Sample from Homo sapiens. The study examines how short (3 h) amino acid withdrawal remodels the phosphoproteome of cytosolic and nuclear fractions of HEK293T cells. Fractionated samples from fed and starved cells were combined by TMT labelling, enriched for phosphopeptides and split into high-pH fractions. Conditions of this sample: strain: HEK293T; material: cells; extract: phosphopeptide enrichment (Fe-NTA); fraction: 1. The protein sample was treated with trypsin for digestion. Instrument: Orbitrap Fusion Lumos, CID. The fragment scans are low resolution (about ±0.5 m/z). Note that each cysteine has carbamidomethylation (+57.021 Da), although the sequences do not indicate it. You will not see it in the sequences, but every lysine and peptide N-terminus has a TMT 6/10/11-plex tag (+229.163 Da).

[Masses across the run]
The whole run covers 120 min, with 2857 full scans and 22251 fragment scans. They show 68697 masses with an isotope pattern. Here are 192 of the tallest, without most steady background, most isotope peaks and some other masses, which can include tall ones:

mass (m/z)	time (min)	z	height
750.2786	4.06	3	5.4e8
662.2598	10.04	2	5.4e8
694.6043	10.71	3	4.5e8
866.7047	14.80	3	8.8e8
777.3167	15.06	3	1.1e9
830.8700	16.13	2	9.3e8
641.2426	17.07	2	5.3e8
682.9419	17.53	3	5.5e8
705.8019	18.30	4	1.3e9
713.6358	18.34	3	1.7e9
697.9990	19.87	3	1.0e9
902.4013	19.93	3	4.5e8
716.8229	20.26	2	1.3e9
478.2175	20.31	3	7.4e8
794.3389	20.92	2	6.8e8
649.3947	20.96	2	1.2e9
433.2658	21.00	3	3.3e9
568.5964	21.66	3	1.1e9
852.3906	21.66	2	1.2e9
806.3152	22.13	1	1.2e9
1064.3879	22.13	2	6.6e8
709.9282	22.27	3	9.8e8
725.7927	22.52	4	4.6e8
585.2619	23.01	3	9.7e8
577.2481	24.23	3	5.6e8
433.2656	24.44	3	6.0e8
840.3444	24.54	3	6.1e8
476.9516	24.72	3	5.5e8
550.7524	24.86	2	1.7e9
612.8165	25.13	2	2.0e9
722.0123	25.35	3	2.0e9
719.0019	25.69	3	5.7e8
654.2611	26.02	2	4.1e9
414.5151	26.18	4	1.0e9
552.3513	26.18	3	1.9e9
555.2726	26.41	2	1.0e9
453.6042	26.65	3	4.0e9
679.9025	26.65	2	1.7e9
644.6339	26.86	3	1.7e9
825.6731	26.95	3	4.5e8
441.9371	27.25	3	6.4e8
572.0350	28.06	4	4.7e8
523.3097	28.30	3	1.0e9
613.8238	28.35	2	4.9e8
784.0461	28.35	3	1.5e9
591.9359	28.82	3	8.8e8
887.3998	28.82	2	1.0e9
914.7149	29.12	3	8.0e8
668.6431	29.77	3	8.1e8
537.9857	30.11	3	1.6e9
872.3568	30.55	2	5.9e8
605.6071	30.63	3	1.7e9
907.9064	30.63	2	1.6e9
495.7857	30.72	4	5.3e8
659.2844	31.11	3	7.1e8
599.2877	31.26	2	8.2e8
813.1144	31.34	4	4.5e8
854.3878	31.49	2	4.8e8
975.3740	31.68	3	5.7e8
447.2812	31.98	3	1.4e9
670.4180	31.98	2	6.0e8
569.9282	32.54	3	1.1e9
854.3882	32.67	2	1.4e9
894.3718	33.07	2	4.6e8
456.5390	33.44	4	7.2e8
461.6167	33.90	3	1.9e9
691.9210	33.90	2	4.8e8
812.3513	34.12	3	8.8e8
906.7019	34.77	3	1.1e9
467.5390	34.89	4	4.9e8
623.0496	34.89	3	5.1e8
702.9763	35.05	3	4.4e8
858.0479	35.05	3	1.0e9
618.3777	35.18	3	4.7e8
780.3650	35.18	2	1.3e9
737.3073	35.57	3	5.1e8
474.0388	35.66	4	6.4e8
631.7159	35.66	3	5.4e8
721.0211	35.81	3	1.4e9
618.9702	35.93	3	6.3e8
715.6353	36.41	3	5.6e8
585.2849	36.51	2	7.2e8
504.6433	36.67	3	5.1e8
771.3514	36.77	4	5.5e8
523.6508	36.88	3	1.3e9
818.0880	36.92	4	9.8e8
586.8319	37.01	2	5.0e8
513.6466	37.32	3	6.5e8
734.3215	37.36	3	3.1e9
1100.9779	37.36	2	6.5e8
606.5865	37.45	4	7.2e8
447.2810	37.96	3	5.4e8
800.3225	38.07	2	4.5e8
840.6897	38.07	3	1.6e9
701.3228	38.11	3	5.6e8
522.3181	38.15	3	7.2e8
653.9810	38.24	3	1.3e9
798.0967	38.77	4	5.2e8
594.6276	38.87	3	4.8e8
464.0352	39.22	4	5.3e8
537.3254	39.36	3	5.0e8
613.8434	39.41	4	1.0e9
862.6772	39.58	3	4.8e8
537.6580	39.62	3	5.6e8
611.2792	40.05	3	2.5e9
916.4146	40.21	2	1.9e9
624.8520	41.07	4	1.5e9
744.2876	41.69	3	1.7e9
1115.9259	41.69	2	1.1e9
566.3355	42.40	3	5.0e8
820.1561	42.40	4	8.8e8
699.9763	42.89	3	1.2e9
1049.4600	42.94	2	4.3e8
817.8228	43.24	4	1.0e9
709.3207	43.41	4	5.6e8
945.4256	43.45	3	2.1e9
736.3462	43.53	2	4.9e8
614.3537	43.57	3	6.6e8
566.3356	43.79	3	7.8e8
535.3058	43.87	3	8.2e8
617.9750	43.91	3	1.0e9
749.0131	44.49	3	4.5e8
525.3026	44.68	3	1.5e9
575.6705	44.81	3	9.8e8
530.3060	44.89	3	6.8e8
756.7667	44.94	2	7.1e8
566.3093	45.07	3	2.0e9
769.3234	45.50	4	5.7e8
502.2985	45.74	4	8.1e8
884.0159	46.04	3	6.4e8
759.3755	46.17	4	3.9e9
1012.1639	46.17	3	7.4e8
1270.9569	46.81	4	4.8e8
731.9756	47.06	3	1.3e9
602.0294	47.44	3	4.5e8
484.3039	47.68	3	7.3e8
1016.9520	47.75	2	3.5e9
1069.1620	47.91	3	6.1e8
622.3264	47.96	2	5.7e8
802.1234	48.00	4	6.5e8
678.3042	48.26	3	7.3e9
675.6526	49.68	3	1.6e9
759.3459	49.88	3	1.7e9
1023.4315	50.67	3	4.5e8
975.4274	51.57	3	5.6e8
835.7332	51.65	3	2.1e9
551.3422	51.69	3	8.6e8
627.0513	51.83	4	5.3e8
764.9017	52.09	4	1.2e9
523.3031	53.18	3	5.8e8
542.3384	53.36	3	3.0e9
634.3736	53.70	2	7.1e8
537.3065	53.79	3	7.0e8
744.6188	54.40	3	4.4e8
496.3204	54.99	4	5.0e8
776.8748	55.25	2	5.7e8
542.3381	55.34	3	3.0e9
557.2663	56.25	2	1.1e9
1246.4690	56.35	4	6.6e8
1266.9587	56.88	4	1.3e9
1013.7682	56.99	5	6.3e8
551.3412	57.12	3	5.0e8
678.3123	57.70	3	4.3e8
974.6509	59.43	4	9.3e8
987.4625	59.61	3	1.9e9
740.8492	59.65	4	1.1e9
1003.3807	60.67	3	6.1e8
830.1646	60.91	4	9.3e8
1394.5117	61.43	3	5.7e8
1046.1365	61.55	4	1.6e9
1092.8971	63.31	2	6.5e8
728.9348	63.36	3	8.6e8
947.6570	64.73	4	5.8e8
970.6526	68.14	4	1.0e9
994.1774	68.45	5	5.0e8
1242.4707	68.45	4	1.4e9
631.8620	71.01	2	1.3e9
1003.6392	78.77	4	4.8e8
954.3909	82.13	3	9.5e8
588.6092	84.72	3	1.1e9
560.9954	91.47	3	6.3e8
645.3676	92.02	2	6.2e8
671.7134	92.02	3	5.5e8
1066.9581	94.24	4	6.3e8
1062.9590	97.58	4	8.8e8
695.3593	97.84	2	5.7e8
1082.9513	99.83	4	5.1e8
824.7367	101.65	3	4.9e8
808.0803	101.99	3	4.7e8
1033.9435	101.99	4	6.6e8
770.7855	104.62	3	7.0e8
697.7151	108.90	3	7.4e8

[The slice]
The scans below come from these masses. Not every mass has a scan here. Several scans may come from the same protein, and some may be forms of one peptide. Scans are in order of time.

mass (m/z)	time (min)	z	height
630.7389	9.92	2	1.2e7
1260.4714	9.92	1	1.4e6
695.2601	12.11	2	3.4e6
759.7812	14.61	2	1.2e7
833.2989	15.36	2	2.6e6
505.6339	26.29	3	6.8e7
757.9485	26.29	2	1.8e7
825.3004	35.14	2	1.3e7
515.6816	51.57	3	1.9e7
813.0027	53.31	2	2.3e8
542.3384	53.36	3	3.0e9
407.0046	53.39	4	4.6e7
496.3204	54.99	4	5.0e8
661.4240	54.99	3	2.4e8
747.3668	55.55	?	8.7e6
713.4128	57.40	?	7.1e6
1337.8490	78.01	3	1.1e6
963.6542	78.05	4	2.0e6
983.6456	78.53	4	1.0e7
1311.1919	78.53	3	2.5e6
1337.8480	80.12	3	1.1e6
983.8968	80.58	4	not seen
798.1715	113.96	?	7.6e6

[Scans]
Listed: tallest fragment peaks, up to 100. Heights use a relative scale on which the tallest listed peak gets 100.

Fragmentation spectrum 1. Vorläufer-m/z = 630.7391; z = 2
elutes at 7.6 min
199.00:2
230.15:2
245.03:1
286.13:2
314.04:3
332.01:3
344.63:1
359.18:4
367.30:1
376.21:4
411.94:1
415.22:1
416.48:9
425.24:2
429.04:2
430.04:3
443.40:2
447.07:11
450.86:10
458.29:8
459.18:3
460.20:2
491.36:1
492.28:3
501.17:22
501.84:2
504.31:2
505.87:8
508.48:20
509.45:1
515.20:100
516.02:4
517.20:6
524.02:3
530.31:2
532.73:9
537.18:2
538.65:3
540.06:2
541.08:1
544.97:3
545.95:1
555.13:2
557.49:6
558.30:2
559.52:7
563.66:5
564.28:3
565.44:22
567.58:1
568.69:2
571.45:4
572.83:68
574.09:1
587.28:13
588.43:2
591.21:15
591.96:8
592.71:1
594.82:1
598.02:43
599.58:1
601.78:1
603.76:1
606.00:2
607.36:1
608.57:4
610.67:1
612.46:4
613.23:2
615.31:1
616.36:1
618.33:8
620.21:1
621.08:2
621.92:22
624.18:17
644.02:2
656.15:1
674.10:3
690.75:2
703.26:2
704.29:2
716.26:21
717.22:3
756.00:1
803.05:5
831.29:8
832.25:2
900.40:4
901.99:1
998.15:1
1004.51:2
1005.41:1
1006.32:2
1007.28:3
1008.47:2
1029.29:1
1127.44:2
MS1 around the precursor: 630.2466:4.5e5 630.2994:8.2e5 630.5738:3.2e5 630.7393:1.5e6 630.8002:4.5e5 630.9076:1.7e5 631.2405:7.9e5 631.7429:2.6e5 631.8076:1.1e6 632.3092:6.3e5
Ions assigned: 430.04 is y3, 544.97 is y4, 674.10 is y5, 803.05 is y6, 359.18 is b1, 458.29 is b2, 587.28 is b3, 716.26 is b4, 831.29 is b5, 1127.44 is b7, 332.01 is y3-H3PO4, 447.07 is y4-H3PO4, 900.40 is b6-H3PO4, 515.20 is b7-H3PO4^2+, 621.92 is precursor-H2O^2+, 459.18 is b2 isotope, 545.95 is y4 isotope, 588.43 is b3 isotope, 717.22 is b4 isotope, 832.25 is b5 isotope
Proposed peptide: EVEEDS(+79.97)ED [near certain]
From: Nucleolin (NCL, P19338)

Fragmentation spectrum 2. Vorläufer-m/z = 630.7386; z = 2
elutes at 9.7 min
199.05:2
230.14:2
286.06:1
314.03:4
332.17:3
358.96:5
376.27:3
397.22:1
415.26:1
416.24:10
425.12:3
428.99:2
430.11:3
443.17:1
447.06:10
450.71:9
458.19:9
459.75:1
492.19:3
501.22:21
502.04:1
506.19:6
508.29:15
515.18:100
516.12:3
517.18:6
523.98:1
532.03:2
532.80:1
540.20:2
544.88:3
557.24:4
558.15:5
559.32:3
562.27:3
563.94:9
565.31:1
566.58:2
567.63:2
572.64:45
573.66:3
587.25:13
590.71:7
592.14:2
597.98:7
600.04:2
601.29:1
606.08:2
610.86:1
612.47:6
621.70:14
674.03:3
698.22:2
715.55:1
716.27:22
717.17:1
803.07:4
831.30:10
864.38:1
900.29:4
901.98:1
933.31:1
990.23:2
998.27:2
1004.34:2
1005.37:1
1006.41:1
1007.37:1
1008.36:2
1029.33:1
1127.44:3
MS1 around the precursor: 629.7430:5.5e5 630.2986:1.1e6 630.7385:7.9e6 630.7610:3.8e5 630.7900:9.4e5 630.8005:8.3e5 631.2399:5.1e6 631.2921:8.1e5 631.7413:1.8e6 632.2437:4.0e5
Same precursor as scan 1, but 2 min later. Recurring here: scan 1's b2, b3, b4, b5, b7, y5 and y6.
Ions assigned: 674.03 is y5, 803.07 is y6, 458.19 is b2, 587.25 is b3, 716.27 is b4, 831.30 is b5, 1127.44 is b7, 332.17 is y3-H3PO4, 447.06 is y4-H3PO4, 900.29 is b6-H3PO4, 1029.33 is b7-H3PO4, 515.18 is b7-H3PO4^2+, 621.70 is precursor-H2O^2+, 717.17 is b4 isotope
Proposed peptide: EVEEDS(+79.97)ED [near certain]
From: Nucleolin (NCL, P19338)

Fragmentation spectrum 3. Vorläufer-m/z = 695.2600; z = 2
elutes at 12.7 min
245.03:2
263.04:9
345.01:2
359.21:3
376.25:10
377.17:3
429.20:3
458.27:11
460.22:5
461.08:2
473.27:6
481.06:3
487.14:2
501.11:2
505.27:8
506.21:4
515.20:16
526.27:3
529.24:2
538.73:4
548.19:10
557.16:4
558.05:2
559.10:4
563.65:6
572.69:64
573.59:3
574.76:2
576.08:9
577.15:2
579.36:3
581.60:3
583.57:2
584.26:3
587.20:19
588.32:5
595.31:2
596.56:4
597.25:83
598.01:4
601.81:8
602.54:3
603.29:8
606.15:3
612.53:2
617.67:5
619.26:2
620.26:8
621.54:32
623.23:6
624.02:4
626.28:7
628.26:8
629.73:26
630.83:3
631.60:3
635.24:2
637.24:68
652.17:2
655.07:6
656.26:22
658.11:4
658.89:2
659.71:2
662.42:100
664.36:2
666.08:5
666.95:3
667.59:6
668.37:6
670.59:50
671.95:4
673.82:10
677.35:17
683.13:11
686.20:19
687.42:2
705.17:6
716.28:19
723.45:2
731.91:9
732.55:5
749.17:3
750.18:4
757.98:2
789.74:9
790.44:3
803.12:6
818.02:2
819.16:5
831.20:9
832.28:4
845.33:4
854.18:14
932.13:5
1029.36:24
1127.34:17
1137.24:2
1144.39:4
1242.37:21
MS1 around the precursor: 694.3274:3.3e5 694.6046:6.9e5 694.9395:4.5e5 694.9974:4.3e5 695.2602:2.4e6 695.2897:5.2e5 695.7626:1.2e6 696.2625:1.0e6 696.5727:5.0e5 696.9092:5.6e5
Compared with scan 1, the neutral mass is about 129.04 Da heavier. Shared peaks include scan 1's b1, b2, b3, b4, b5 and b7. Shifted by that mass: that scan's y5 to 803.12 (y6 here), y6 to 932.13 (y7 here).
Ions assigned: 263.04 is y2, 803.12 is y6, 932.13 is y7, 359.21 is b1, 458.27 is b2, 587.20 is b3, 716.28 is b4, 831.20 is b5, 1127.34 is b7, 1242.37 is b8, 245.03 is y2-H2O, 461.08 is y4-H3PO4, 576.08 is y5-H3PO4, 705.17 is y6-H3PO4, 1029.36 is b7-H3PO4, 1144.39 is b8-H3PO4, 572.69 is b8-H3PO4^2+, 686.20 is precursor-H2O^2+, 577.15 is y5-H3PO4 isotope, 588.32 is b3 isotope, 832.28 is b5 isotope
Proposed peptide: EVEEDS(+79.97)EDE [near certain]
From: Nucleolin (NCL, P19338)

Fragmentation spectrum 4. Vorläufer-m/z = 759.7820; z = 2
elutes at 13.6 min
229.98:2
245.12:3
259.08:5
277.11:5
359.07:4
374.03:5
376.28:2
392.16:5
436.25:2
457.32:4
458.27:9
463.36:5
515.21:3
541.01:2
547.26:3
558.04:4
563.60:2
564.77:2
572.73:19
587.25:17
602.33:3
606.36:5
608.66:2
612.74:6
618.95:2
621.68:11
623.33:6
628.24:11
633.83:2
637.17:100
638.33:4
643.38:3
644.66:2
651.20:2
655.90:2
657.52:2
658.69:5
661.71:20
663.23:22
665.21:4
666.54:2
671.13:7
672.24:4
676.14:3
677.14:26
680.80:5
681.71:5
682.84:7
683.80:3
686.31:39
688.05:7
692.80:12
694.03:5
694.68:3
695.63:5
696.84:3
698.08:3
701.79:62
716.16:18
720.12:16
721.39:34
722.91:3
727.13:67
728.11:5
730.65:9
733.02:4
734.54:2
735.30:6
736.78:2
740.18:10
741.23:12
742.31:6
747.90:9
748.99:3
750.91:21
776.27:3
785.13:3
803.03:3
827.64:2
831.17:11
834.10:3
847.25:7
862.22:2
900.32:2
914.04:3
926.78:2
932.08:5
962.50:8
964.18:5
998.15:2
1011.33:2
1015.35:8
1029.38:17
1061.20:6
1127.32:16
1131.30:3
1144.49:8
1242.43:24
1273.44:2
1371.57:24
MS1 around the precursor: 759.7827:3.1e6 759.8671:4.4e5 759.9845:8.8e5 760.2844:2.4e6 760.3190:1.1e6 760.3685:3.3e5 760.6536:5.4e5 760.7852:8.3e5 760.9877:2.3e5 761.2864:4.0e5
Against scan 3, the neutral mass is about 129.04 Da heavier. Recurring here: that scan's b1, b2, b3, b4, b5, b7 and b8. Shifted by that mass: scan 3's y2 to 392.16 (y3 here), y6 to 932.08 (y7 here), y7 to 1061.20 (y8 here).
Ions assigned: 277.11 is y2, 392.16 is y3, 688.05 is y5, 803.03 is y6, 932.08 is y7, 1061.20 is y8, 359.07 is b1, 458.27 is b2, 587.25 is b3, 716.16 is b4, 831.17 is b5, 1127.32 is b7, 1242.43 is b8, 1371.57 is b9, 259.08 is y2-H2O, 374.03 is y3-H2O, 785.13 is y6-H2O, 834.10 is y7-H3PO4, 900.32 is b6-H3PO4, 1029.38 is b7-H3PO4, 1144.49 is b8-H3PO4, 1273.44 is b9-H3PO4, 637.17 is b9-H3PO4^2+, 750.91 is precursor-H2O^2+
Proposed peptide: EVEEDS(+79.97)EDEE [near certain]
From: Nucleolin (NCL, P19338)

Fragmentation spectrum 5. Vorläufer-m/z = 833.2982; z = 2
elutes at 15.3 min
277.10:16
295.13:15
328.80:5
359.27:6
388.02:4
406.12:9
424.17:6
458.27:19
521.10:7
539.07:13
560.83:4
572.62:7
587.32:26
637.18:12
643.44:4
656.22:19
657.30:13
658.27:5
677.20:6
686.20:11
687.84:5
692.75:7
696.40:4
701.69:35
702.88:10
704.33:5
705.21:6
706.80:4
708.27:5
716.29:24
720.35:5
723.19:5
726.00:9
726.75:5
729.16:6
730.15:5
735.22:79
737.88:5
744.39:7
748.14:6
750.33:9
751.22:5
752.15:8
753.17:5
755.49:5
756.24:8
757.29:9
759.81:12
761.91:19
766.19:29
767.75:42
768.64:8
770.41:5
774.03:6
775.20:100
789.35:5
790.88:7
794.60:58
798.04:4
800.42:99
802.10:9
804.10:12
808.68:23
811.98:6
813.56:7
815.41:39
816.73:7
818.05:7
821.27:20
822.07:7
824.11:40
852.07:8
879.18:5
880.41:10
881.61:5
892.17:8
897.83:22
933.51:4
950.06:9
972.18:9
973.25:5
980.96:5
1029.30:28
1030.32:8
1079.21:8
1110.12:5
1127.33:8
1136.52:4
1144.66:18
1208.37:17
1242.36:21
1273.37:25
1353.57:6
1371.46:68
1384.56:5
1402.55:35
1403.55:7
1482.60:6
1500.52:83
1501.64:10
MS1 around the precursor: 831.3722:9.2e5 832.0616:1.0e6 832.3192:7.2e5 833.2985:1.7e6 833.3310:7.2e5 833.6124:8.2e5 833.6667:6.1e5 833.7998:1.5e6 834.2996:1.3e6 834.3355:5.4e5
Relative to scan 4, the neutral mass is about 147.03 Da heavier. Recurring here: scan 4's b1, b2, b3, b4, b7, b8 and b9. Shifted by that mass: that scan's y2 to 424.17 (y3 here), y3 to 539.07 (y4 here), y7 to 1079.21 (y8 here), y8 to 1208.37 (y9 here).
Ions assigned: 295.13 is y2, 424.17 is y3, 539.07 is y4, 1079.21 is y8, 1208.37 is y9, 359.27 is b1, 458.27 is b2, 587.32 is b3, 716.29 is b4, 1127.33 is b7, 1242.36 is b8, 1371.46 is b9, 1500.52 is b10, 277.10 is y2-H2O, 406.12 is y3-H2O, 521.10 is y4-H2O, 1029.30 is b7-H3PO4, 1273.37 is b9-H3PO4, 1353.57 is b9-H2O, 1402.55 is b10-H3PO4, 1482.60 is b10-H2O, 824.11 is precursor-H2O^2+, 1030.32 is b7-H3PO4 isotope, 1403.55 is b10-H3PO4 isotope, 1501.64 is b10 isotope
Proposed peptide: EVEEDS(+79.97)EDEEM(+15.99) [near certain]
From: Nucleolin (NCL, P19338)

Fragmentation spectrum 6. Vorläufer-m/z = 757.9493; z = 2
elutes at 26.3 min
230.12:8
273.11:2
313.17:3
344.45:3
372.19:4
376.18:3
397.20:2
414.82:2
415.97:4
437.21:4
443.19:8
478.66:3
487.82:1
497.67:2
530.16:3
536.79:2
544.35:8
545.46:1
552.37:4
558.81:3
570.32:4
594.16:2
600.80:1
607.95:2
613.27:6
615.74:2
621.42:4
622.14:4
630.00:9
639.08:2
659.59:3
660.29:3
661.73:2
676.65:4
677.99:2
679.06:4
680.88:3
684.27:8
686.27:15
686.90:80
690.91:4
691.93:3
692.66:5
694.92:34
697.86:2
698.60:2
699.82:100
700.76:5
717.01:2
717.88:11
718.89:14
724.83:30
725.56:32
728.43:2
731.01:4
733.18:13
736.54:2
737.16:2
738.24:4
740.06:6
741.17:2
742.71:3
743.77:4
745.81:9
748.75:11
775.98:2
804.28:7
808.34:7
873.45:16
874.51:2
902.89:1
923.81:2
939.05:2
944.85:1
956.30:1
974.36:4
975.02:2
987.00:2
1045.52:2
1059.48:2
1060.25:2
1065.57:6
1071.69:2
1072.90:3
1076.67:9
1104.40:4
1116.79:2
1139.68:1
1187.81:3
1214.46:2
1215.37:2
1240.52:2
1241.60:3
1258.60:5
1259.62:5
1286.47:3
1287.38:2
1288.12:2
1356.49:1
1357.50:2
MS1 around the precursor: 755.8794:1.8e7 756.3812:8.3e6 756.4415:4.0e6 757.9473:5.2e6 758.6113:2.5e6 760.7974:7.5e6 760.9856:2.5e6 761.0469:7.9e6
Ions assigned: 376.18 is y1, 733.18 is y2, 804.28 is y3, 536.79 is y5^2+, 372.19 is b2, 443.19 is b3, 544.35 is b4, 873.45 is y4-H3PO4, 974.36 is y5-H3PO4, 1045.52 is y6-H3PO4, 613.27 is b5-H3PO4, 684.27 is b6-H3PO4, 273.11 is a1, 748.75 is precursor-H2O^2+, 545.46 is b4 isotope, 874.51 is y4-H3PO4 isotope
Proposed peptide: AAATS(+79.97)AKK [very likely]
From: Nucleolin (NCL, P19338)

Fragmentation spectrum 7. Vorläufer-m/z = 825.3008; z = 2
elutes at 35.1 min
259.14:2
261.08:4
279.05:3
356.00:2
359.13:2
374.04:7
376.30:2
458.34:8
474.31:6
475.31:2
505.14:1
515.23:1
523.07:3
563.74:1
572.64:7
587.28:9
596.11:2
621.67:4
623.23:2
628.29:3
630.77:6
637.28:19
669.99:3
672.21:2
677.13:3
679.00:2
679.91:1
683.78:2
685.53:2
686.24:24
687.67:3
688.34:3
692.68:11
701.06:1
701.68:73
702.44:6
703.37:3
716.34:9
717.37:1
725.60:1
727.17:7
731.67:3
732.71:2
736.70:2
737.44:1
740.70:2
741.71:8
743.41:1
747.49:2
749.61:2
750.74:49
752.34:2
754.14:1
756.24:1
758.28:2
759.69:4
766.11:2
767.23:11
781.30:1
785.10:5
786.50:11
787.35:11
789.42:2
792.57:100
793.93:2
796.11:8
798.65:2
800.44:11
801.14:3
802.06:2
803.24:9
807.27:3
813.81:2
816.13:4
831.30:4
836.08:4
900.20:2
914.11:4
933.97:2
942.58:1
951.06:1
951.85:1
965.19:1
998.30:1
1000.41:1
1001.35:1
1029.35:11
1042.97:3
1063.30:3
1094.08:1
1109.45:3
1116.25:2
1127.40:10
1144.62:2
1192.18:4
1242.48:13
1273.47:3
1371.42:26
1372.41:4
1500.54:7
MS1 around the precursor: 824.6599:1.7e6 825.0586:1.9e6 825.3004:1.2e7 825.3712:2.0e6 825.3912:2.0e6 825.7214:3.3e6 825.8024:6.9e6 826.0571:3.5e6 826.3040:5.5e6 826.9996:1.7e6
Compared with scan 5, the neutral mass is about 15.99 Da lighter. The peaks in common include scan 5's b1, b2, b3, b4, b7, b8, b9 and b10. Shifted by that mass: scan 5's y2 to 279.05, y4 to 523.07, y8 to 1063.30.
Ions assigned: 279.05 is y2, 523.07 is y4, 1063.30 is y8, 359.13 is b1, 458.34 is b2, 587.28 is b3, 716.34 is b4, 831.30 is b5, 1127.40 is b7, 1242.48 is b8, 1371.42 is b9, 1500.54 is b10, 261.08 is y2-H2O, 801.14 is y6-H2O, 1029.35 is b7-H3PO4, 1109.45 is b7-H2O, 1273.47 is b9-H3PO4, 701.68 is b10-H3PO4^2+, 688.34 is a4, 717.37 is b4 isotope, 1372.41 is b9 isotope
Proposed peptide: EVEEDS(+79.97)EDEEM [near certain]
From: Nucleolin (NCL, P19338)

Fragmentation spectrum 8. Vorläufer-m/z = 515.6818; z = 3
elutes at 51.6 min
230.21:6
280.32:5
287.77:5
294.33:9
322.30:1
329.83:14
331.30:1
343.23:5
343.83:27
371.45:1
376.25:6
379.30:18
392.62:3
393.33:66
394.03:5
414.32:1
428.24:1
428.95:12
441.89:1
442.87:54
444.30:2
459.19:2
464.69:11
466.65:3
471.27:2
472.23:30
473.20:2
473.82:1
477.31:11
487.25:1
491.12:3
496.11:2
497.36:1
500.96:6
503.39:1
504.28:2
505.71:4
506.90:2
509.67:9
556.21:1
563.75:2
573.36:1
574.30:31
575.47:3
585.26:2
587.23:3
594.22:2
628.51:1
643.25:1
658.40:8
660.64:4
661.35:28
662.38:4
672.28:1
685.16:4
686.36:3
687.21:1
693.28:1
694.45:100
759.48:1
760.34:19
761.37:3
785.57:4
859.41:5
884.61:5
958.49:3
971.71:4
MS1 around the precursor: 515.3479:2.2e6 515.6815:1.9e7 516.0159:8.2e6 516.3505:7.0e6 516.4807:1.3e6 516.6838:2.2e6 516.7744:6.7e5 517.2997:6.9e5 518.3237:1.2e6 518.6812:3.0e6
Ions assigned: 376.25 is y1, 477.31 is y2, 574.30 is y3, 287.77 is y3^2+, 661.35 is y4, 760.34 is y5, 859.41 is y6, 958.49 is y7, 587.23 is b1, 294.33 is b1^2+, 343.83 is b2^2+, 785.57 is b3, 393.33 is b3^2+, 884.61 is b4, 442.87 is b4^2+, 971.71 is b5, 585.26 is b7^2+, 658.40 is a2, 509.67 is precursor-H2O^3+, 575.47 is y3 isotope, 662.38 is y4 isotope, 761.37 is y5 isotope
Proposed peptide: KVVVSPTK [near certain]
From: Nucleolin (NCL, P19338)

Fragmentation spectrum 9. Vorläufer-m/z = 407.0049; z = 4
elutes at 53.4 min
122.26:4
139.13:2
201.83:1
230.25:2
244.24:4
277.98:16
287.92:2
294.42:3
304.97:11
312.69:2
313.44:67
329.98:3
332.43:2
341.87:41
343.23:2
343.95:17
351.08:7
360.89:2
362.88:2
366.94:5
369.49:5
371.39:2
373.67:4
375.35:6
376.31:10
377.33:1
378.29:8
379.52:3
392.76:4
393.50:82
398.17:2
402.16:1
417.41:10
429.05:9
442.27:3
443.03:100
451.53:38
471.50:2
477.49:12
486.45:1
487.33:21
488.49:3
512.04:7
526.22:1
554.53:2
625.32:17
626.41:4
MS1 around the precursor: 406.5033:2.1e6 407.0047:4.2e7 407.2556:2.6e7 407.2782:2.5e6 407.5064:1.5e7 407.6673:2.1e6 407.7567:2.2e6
Relative to scan 8, the neutral mass is about 79.97 Da heavier. Recurring here: that scan's b2^2+, b3^2+, b4^2+ and y1. Shifted by that mass, divided by the ion's charge: that scan's b7^2+ to 625.32.
Ions assigned: 376.31 is y1, 371.39 is y4^2+, 343.95 is b2^2+, 393.50 is b3^2+, 443.03 is b4^2+, 625.32 is b7^2+, 477.49 is b5-H3PO4^2+ or y2, 377.33 is y1 isotope
Proposed peptide: KVVVS(+79.97)PTK [very likely]; or KVVVSPT(+79.97)K [long shot]
From: Nucleolin (NCL, P19338)

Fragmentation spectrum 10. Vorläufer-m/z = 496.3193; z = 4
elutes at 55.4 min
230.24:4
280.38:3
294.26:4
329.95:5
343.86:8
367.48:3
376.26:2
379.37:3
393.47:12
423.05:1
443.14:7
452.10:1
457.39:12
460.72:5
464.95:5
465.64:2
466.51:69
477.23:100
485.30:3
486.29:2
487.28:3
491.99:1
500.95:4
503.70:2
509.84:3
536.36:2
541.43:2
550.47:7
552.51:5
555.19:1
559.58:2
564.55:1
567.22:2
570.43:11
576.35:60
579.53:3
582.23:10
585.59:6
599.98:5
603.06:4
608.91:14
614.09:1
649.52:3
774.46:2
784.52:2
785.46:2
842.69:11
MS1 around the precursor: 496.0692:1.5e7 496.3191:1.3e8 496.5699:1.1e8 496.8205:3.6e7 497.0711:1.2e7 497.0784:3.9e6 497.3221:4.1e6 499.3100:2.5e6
Against scan 9, the neutral mass is about 357.26 Da heavier. Recurring here: that scan's b2^2+, b3^2+ and y1.
Ions assigned: 376.26 is y1, 466.51 is y4^2+, 294.26 is b1^2+, 343.86 is b2^2+, 785.46 is b3, 393.47 is b3^2+, 457.39 is y4-H2O^2+, 500.95 is y5-H3PO4^2+, 477.23 is b5-H3PO4^2+, 576.35 is b7-H3PO4^2+
Proposed peptide: KVVVS(+79.97)PTKK [near certain]
From: Nucleolin (NCL, P19338)

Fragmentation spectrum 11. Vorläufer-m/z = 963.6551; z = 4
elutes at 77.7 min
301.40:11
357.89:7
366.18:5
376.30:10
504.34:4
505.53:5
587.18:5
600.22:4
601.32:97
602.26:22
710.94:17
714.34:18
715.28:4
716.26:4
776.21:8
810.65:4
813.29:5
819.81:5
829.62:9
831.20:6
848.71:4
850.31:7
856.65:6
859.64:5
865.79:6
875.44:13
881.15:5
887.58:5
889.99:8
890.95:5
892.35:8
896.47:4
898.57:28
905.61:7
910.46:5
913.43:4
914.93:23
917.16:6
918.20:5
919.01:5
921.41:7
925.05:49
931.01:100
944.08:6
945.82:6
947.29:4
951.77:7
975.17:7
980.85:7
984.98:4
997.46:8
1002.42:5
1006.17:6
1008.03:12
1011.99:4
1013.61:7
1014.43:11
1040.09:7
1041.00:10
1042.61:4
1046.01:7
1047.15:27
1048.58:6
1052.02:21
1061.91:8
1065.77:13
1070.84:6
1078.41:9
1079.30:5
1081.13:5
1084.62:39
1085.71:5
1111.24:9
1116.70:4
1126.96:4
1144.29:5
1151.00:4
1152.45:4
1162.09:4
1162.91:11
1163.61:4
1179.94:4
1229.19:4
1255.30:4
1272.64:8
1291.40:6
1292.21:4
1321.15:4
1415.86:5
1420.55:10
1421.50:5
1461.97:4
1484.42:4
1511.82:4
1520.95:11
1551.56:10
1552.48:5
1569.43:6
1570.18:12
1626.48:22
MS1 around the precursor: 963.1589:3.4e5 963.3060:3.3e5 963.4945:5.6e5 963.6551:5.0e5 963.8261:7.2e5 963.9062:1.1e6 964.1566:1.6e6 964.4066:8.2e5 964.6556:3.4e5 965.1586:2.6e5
Ions assigned: 376.30 is y1, 504.34 is y2, 601.32 is y3, 301.40 is y3^2+, 714.34 is y4, 1151.00 is y18^2+, 587.18 is b3, 831.20 is b5, 1291.40 is b9, 1420.55 is b10, 710.94 is b10^2+, 1551.56 is b11, 1111.24 is b16^2+, 1626.48 is b26^2+, 875.44 is b13-H3PO4^2+, 997.46 is b15-H3PO4^2+, 1061.91 is b16-H3PO4^2+, 1520.95 is b25-H3PO4^2+, 602.26 is y3 isotope, 715.28 is y4 isotope, 1292.21 is b9 isotope, 1552.48 is b11 isotope
Proposed peptide: EVEEDSEDEEMS(+79.97)EDEEDDSSGEEVVIPQK [toss-up]; or EVEEDSEDEEMSEDEEDDSS(+79.97)GEEVVIPQK [long shot]; or EVEEDSEDEEMSEDEEDDS(+79.97)SGEEVVIPQK [long shot]
From: Nucleolin (NCL, P19338)

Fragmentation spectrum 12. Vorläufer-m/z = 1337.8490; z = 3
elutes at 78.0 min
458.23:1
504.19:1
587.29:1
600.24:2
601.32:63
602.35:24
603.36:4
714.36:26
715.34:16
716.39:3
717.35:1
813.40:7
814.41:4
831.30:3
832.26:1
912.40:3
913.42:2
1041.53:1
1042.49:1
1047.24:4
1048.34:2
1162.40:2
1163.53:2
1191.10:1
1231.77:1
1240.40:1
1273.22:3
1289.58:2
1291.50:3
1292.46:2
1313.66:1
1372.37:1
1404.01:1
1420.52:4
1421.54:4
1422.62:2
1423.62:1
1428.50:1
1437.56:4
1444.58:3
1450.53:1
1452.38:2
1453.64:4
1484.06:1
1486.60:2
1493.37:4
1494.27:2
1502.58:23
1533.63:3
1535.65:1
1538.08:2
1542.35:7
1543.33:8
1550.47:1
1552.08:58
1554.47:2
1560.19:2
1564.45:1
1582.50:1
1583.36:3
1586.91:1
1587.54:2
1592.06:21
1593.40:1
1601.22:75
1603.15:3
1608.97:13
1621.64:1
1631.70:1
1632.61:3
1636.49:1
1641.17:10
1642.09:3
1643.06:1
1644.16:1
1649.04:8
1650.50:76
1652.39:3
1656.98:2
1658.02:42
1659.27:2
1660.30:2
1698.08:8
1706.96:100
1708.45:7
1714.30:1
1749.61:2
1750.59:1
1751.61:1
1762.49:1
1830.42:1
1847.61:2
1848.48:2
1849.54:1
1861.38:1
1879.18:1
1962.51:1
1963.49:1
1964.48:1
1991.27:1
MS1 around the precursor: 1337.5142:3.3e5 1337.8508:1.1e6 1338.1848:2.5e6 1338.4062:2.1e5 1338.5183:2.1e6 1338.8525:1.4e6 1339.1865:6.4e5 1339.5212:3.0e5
Ions assigned: 601.32 is y3, 714.36 is y4, 1649.04 is y25^2+, 831.30 is b5, 1047.24 is b7, 1291.50 is b9, 1420.52 is b10, 1421.54 is b21^2+, 1533.63 is b11-H2O, 1749.61 is b13-H3PO4, 1656.98 is b26-H3PO4^2+, 602.35 is y3 isotope, 715.34 is y4 isotope, 832.26 is b5 isotope, 1048.34 is b7 isotope, 1292.46 is b9 isotope, 1750.59 is b13-H3PO4 isotope
Proposed peptide: EVEEDSEDEEMS(+79.97)EDEEDDS(+79.97)S(+79.97)GEEVVIPQK [likely]; or EVEEDS(+79.97)EDEEMSEDEEDDS(+79.97)S(+79.97)GEEVVIPQK [long shot]
From: Nucleolin (NCL, P19338), if the peptide is right

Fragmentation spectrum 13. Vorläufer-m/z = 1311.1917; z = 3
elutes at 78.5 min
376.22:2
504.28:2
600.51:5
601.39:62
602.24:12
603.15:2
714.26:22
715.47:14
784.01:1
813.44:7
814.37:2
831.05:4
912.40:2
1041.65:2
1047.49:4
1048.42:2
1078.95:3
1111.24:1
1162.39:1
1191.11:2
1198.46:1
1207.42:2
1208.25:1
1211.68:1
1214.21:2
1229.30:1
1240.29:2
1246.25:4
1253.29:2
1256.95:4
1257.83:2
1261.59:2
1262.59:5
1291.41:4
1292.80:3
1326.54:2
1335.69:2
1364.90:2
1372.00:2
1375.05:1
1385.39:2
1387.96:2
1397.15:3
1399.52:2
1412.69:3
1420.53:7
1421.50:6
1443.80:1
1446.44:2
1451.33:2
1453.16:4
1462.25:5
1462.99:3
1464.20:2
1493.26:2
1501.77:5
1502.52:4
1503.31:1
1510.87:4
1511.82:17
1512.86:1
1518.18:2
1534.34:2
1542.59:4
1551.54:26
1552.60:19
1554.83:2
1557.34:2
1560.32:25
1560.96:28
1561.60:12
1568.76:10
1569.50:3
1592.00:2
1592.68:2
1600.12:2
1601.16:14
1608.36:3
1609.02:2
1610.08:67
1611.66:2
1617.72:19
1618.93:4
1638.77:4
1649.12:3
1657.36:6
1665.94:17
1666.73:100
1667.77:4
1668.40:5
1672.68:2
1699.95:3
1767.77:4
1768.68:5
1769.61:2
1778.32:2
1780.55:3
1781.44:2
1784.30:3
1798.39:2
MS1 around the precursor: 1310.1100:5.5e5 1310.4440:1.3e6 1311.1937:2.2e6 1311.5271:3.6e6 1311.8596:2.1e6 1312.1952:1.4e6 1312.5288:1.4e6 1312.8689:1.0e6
Ions assigned: 601.39 is y3, 714.26 is y4, 813.44 is y5, 1561.60 is y11, 1191.11 is y18^2+, 1256.95 is y19^2+, 1047.49 is b7, 1291.41 is b9, 1420.53 is b10, 1551.54 is b11, 1767.77 is b13, 1207.42 is y19-H3PO4^2+, 1560.96 is b25-H3PO4^2+, 1665.94 is b26^2+ or b27-H3PO4^2+, 602.24 is y3 isotope, 814.37 is y5 isotope, 1048.42 is b7 isotope, 1421.50 is b10 isotope, 1552.60 is b11 isotope, 1768.68 is b13 isotope
Proposed peptide: EVEEDSEDEEMSEDEEDDS(+79.97)S(+79.97)GEEVVIPQK [very likely]
From: Nucleolin (NCL, P19338)

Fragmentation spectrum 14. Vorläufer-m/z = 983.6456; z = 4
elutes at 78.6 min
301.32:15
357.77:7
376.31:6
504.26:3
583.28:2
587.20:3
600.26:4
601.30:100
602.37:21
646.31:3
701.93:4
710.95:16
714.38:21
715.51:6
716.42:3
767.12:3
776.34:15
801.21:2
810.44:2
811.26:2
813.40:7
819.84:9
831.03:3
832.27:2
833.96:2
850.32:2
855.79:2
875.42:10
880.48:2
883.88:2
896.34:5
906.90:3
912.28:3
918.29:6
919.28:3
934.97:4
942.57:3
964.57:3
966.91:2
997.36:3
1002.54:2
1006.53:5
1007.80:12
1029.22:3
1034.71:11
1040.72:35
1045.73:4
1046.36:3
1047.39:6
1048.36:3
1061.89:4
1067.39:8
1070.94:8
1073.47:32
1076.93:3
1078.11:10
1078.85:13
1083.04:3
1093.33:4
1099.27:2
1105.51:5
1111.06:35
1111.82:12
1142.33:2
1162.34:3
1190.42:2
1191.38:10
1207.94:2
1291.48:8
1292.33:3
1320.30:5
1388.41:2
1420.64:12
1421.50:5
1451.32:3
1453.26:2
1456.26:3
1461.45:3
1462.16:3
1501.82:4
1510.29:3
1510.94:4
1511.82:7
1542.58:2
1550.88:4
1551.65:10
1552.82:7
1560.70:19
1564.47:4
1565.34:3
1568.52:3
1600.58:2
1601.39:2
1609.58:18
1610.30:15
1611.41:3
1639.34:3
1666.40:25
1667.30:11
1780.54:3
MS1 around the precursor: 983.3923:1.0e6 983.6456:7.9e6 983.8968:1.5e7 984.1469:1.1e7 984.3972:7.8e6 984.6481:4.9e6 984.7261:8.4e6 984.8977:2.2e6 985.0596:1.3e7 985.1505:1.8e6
The same neutral mass as scan 13, at another charge and at about the same time. The peaks in common include scan 13's b7, b9, b10, y3, y4 and y18^2+.
Ions assigned: 376.31 is y1, 504.26 is y2, 601.30 is y3, 301.32 is y3^2+, 714.38 is y4, 896.34 is y13^2+, 1083.04 is y16^2+, 1191.38 is y18^2+, 587.20 is b3, 918.29 is b6, 1047.39 is b7, 1291.48 is b9, 1420.64 is b10, 710.95 is b10^2+, 776.34 is b11^2+, 819.84 is b12^2+, 1006.53 is b15^2+, 1070.94 is b16^2+, 1609.58 is b25^2+, 1666.40 is b26^2+, 583.28 is y3-H2O, 997.36 is b15-H2O^2+, 1061.89 is b16-H2O^2+, 1461.45 is b23-H3PO4^2+, 1560.70 is b25-H3PO4^2+, 602.37 is y3 isotope, 715.51 is y4 isotope, 919.28 is b6 isotope, 1048.36 is b7 isotope, 1292.33 is b9 isotope, 1421.50 is b10 isotope
Proposed peptide: EVEEDSEDEEMSEDEEDDS(+79.97)S(+79.97)GEEVVIPQK [toss-up]; or EVEEDSEDEEMS(+79.97)EDEEDDS(+79.97)SGEEVVIPQK [long shot]; or EVEEDSEDEEMS(+79.97)EDEEDDSS(+79.97)GEEVVIPQK [long shot]
From: Nucleolin (NCL, P19338)

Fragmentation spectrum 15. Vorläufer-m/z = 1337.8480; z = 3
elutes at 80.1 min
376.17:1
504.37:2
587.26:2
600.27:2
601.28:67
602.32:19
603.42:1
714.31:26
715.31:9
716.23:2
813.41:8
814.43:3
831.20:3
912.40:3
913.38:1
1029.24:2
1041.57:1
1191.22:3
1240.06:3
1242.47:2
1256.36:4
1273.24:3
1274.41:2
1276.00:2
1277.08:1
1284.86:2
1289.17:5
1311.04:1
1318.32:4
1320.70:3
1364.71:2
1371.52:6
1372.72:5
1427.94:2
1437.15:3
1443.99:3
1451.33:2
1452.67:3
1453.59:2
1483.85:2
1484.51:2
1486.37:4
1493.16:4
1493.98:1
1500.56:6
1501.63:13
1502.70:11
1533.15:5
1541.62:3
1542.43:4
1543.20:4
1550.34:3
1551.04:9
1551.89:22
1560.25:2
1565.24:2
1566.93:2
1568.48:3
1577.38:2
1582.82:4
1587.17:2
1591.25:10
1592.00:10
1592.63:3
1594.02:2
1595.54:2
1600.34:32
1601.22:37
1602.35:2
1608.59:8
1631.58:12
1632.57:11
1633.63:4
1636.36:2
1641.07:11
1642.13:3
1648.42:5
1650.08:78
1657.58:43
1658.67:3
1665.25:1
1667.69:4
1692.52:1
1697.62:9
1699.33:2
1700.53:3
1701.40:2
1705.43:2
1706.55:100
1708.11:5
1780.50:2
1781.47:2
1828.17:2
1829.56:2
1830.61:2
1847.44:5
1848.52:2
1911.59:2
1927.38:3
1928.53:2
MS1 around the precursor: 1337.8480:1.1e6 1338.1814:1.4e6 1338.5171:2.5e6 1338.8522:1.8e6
Ions assigned: 601.28 is y3, 714.31 is y4, 1191.22 is y18^2+, 1256.36 is y19^2+, 1591.25 is y24^2+, 831.20 is b5, 1371.52 is b9, 1500.56 is b10, 1631.58 is b11, 1927.38 is b13, 1550.34 is b23^2+, 1600.34 is b24^2+, 1706.55 is b26^2+, 1700.53 is b12-H3PO4, 1780.50 is b12-H2O, 1829.56 is b13-H3PO4, 1437.15 is b22-H3PO4^2+, 1501.63 is b23-H3PO4^2+, 1657.58 is b26-H3PO4^2+, 602.32 is y3 isotope, 715.31 is y4 isotope, 1632.57 is b11 isotope, 1701.40 is b12-H3PO4 isotope, 1781.47 is b12-H2O isotope, 1830.61 is b13-H3PO4 isotope, 1928.53 is b13 isotope
Proposed peptide: EVEEDS(+79.97)EDEEMS(+79.97)EDEEDDSS(+79.97)GEEVVIPQK [long shot]; or EVEEDS(+79.97)EDEEMSEDEEDDS(+79.97)S(+79.97)GEEVVIPQK [long shot]; or EVEEDS(+79.97)EDEEMS(+79.97)EDEEDDS(+79.97)SGEEVVIPQK [long shot]
From: Nucleolin (NCL, P19338)

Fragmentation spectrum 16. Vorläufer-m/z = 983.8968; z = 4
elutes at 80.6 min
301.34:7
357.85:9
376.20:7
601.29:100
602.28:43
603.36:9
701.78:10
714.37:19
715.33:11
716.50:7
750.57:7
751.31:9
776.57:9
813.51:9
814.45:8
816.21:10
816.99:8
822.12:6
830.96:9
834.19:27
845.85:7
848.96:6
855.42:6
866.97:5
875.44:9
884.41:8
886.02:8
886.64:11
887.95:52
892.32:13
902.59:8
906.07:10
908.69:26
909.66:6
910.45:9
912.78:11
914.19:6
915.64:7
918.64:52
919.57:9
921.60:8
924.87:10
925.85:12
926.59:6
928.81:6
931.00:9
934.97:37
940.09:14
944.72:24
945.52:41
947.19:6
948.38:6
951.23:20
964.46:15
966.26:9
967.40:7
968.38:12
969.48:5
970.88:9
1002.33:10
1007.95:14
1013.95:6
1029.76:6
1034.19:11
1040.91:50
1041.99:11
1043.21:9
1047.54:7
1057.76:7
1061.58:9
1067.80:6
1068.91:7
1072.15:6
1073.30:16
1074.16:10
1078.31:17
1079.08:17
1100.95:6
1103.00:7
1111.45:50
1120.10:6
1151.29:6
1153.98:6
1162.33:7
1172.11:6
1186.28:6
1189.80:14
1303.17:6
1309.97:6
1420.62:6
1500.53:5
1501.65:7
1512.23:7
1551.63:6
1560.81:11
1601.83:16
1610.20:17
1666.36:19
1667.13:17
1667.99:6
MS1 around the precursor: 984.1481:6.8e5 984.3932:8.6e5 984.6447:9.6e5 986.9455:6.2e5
Ions assigned: 376.20 is y1, 601.29 is y3, 301.34 is y3^2+, 714.37 is y4, 357.85 is y4^2+, 813.51 is y5, 912.78 is y6, 918.64 is b6, 1047.54 is b7, 1162.33 is b8, 1420.62 is b10, 1666.36 is b26^2+, 1034.19 is y16-H3PO4^2+, 1560.81 is b25-H3PO4^2+, 602.28 is y3 isotope, 715.33 is y4 isotope, 919.57 is b6 isotope
Proposed peptide: EVEEDSEDEEMSEDEEDDS(+79.97)S(+79.97)GEEVVIPQK picked at isotope +1 [long shot]; or EVEEDSEDEEMS(+79.97)EDEEDDS(+79.97)SGEEVVIPQK picked at isotope +1 [long shot]; or EVEEDSEDEEMS(+79.97)EDEEDDSS(+79.97)GEEVVIPQK picked at isotope +1 [long shot]; or EVEEDS(+79.97)EDEEMSEDEEDDS(+79.97)SGEEVVIPQK picked at isotope +1 [long shot]
From: Nucleolin (NCL, P19338)

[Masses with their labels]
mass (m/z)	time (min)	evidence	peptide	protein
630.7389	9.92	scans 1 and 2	EVEEDS(+79.97)ED	NCL
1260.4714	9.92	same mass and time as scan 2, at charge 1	EVEEDS(+79.97)ED	NCL
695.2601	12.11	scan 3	EVEEDS(+79.97)EDE	NCL
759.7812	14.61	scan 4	EVEEDS(+79.97)EDEE	NCL
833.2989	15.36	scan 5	EVEEDS(+79.97)EDEEM(+15.99)	NCL
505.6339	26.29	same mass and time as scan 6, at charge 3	AAATS(+79.97)AKK	NCL
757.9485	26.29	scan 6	AAATS(+79.97)AKK	NCL
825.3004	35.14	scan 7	EVEEDS(+79.97)EDEEM	NCL
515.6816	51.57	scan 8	KVVVSPTK	NCL
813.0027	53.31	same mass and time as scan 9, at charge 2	KVVVS(+79.97)PTK (site uncertain)	NCL
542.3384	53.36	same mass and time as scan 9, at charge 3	KVVVS(+79.97)PTK (site uncertain)	NCL
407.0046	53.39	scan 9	KVVVS(+79.97)PTK (site uncertain)	NCL
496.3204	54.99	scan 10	KVVVS(+79.97)PTKK	NCL
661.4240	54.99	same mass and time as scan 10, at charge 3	KVVVS(+79.97)PTKK	NCL
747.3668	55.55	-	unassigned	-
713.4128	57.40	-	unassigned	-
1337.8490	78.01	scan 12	EVEEDSEDEEMS(+79.97)EDEEDDS(+79.97)S(+79.97)GEEVVIPQK (uncertain)	NCL, if the peptide is right
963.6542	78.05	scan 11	EVEEDSEDEEMS(+79.97)EDEEDDSSGEEVVIPQK (site uncertain)	NCL
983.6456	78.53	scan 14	EVEEDSEDEEMSEDEEDDS(+79.97)S(+79.97)GEEVVIPQK (site uncertain)	NCL
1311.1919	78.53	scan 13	EVEEDSEDEEMSEDEEDDS(+79.97)S(+79.97)GEEVVIPQK	NCL
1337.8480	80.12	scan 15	EVEEDS(+79.97)EDEEMS(+79.97)EDEEDDSS(+79.97)GEEVVIPQK (site uncertain)	NCL
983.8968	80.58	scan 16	EVEEDSEDEEMSEDEEDDS(+79.97)S(+79.97)GEEVVIPQK picked at isotope +1 (site uncertain)	NCL
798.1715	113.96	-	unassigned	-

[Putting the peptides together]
- Scans 1, 2, 3, 4, 5, 6, 7, 8, 9, 10, 11, 13, 14, 15 and 16: 8 peptides of Nucleolin (NCL, P19338). These scans cover residues 23-51 and 56-71 of its 710 residues. Scan 12 may belong here too.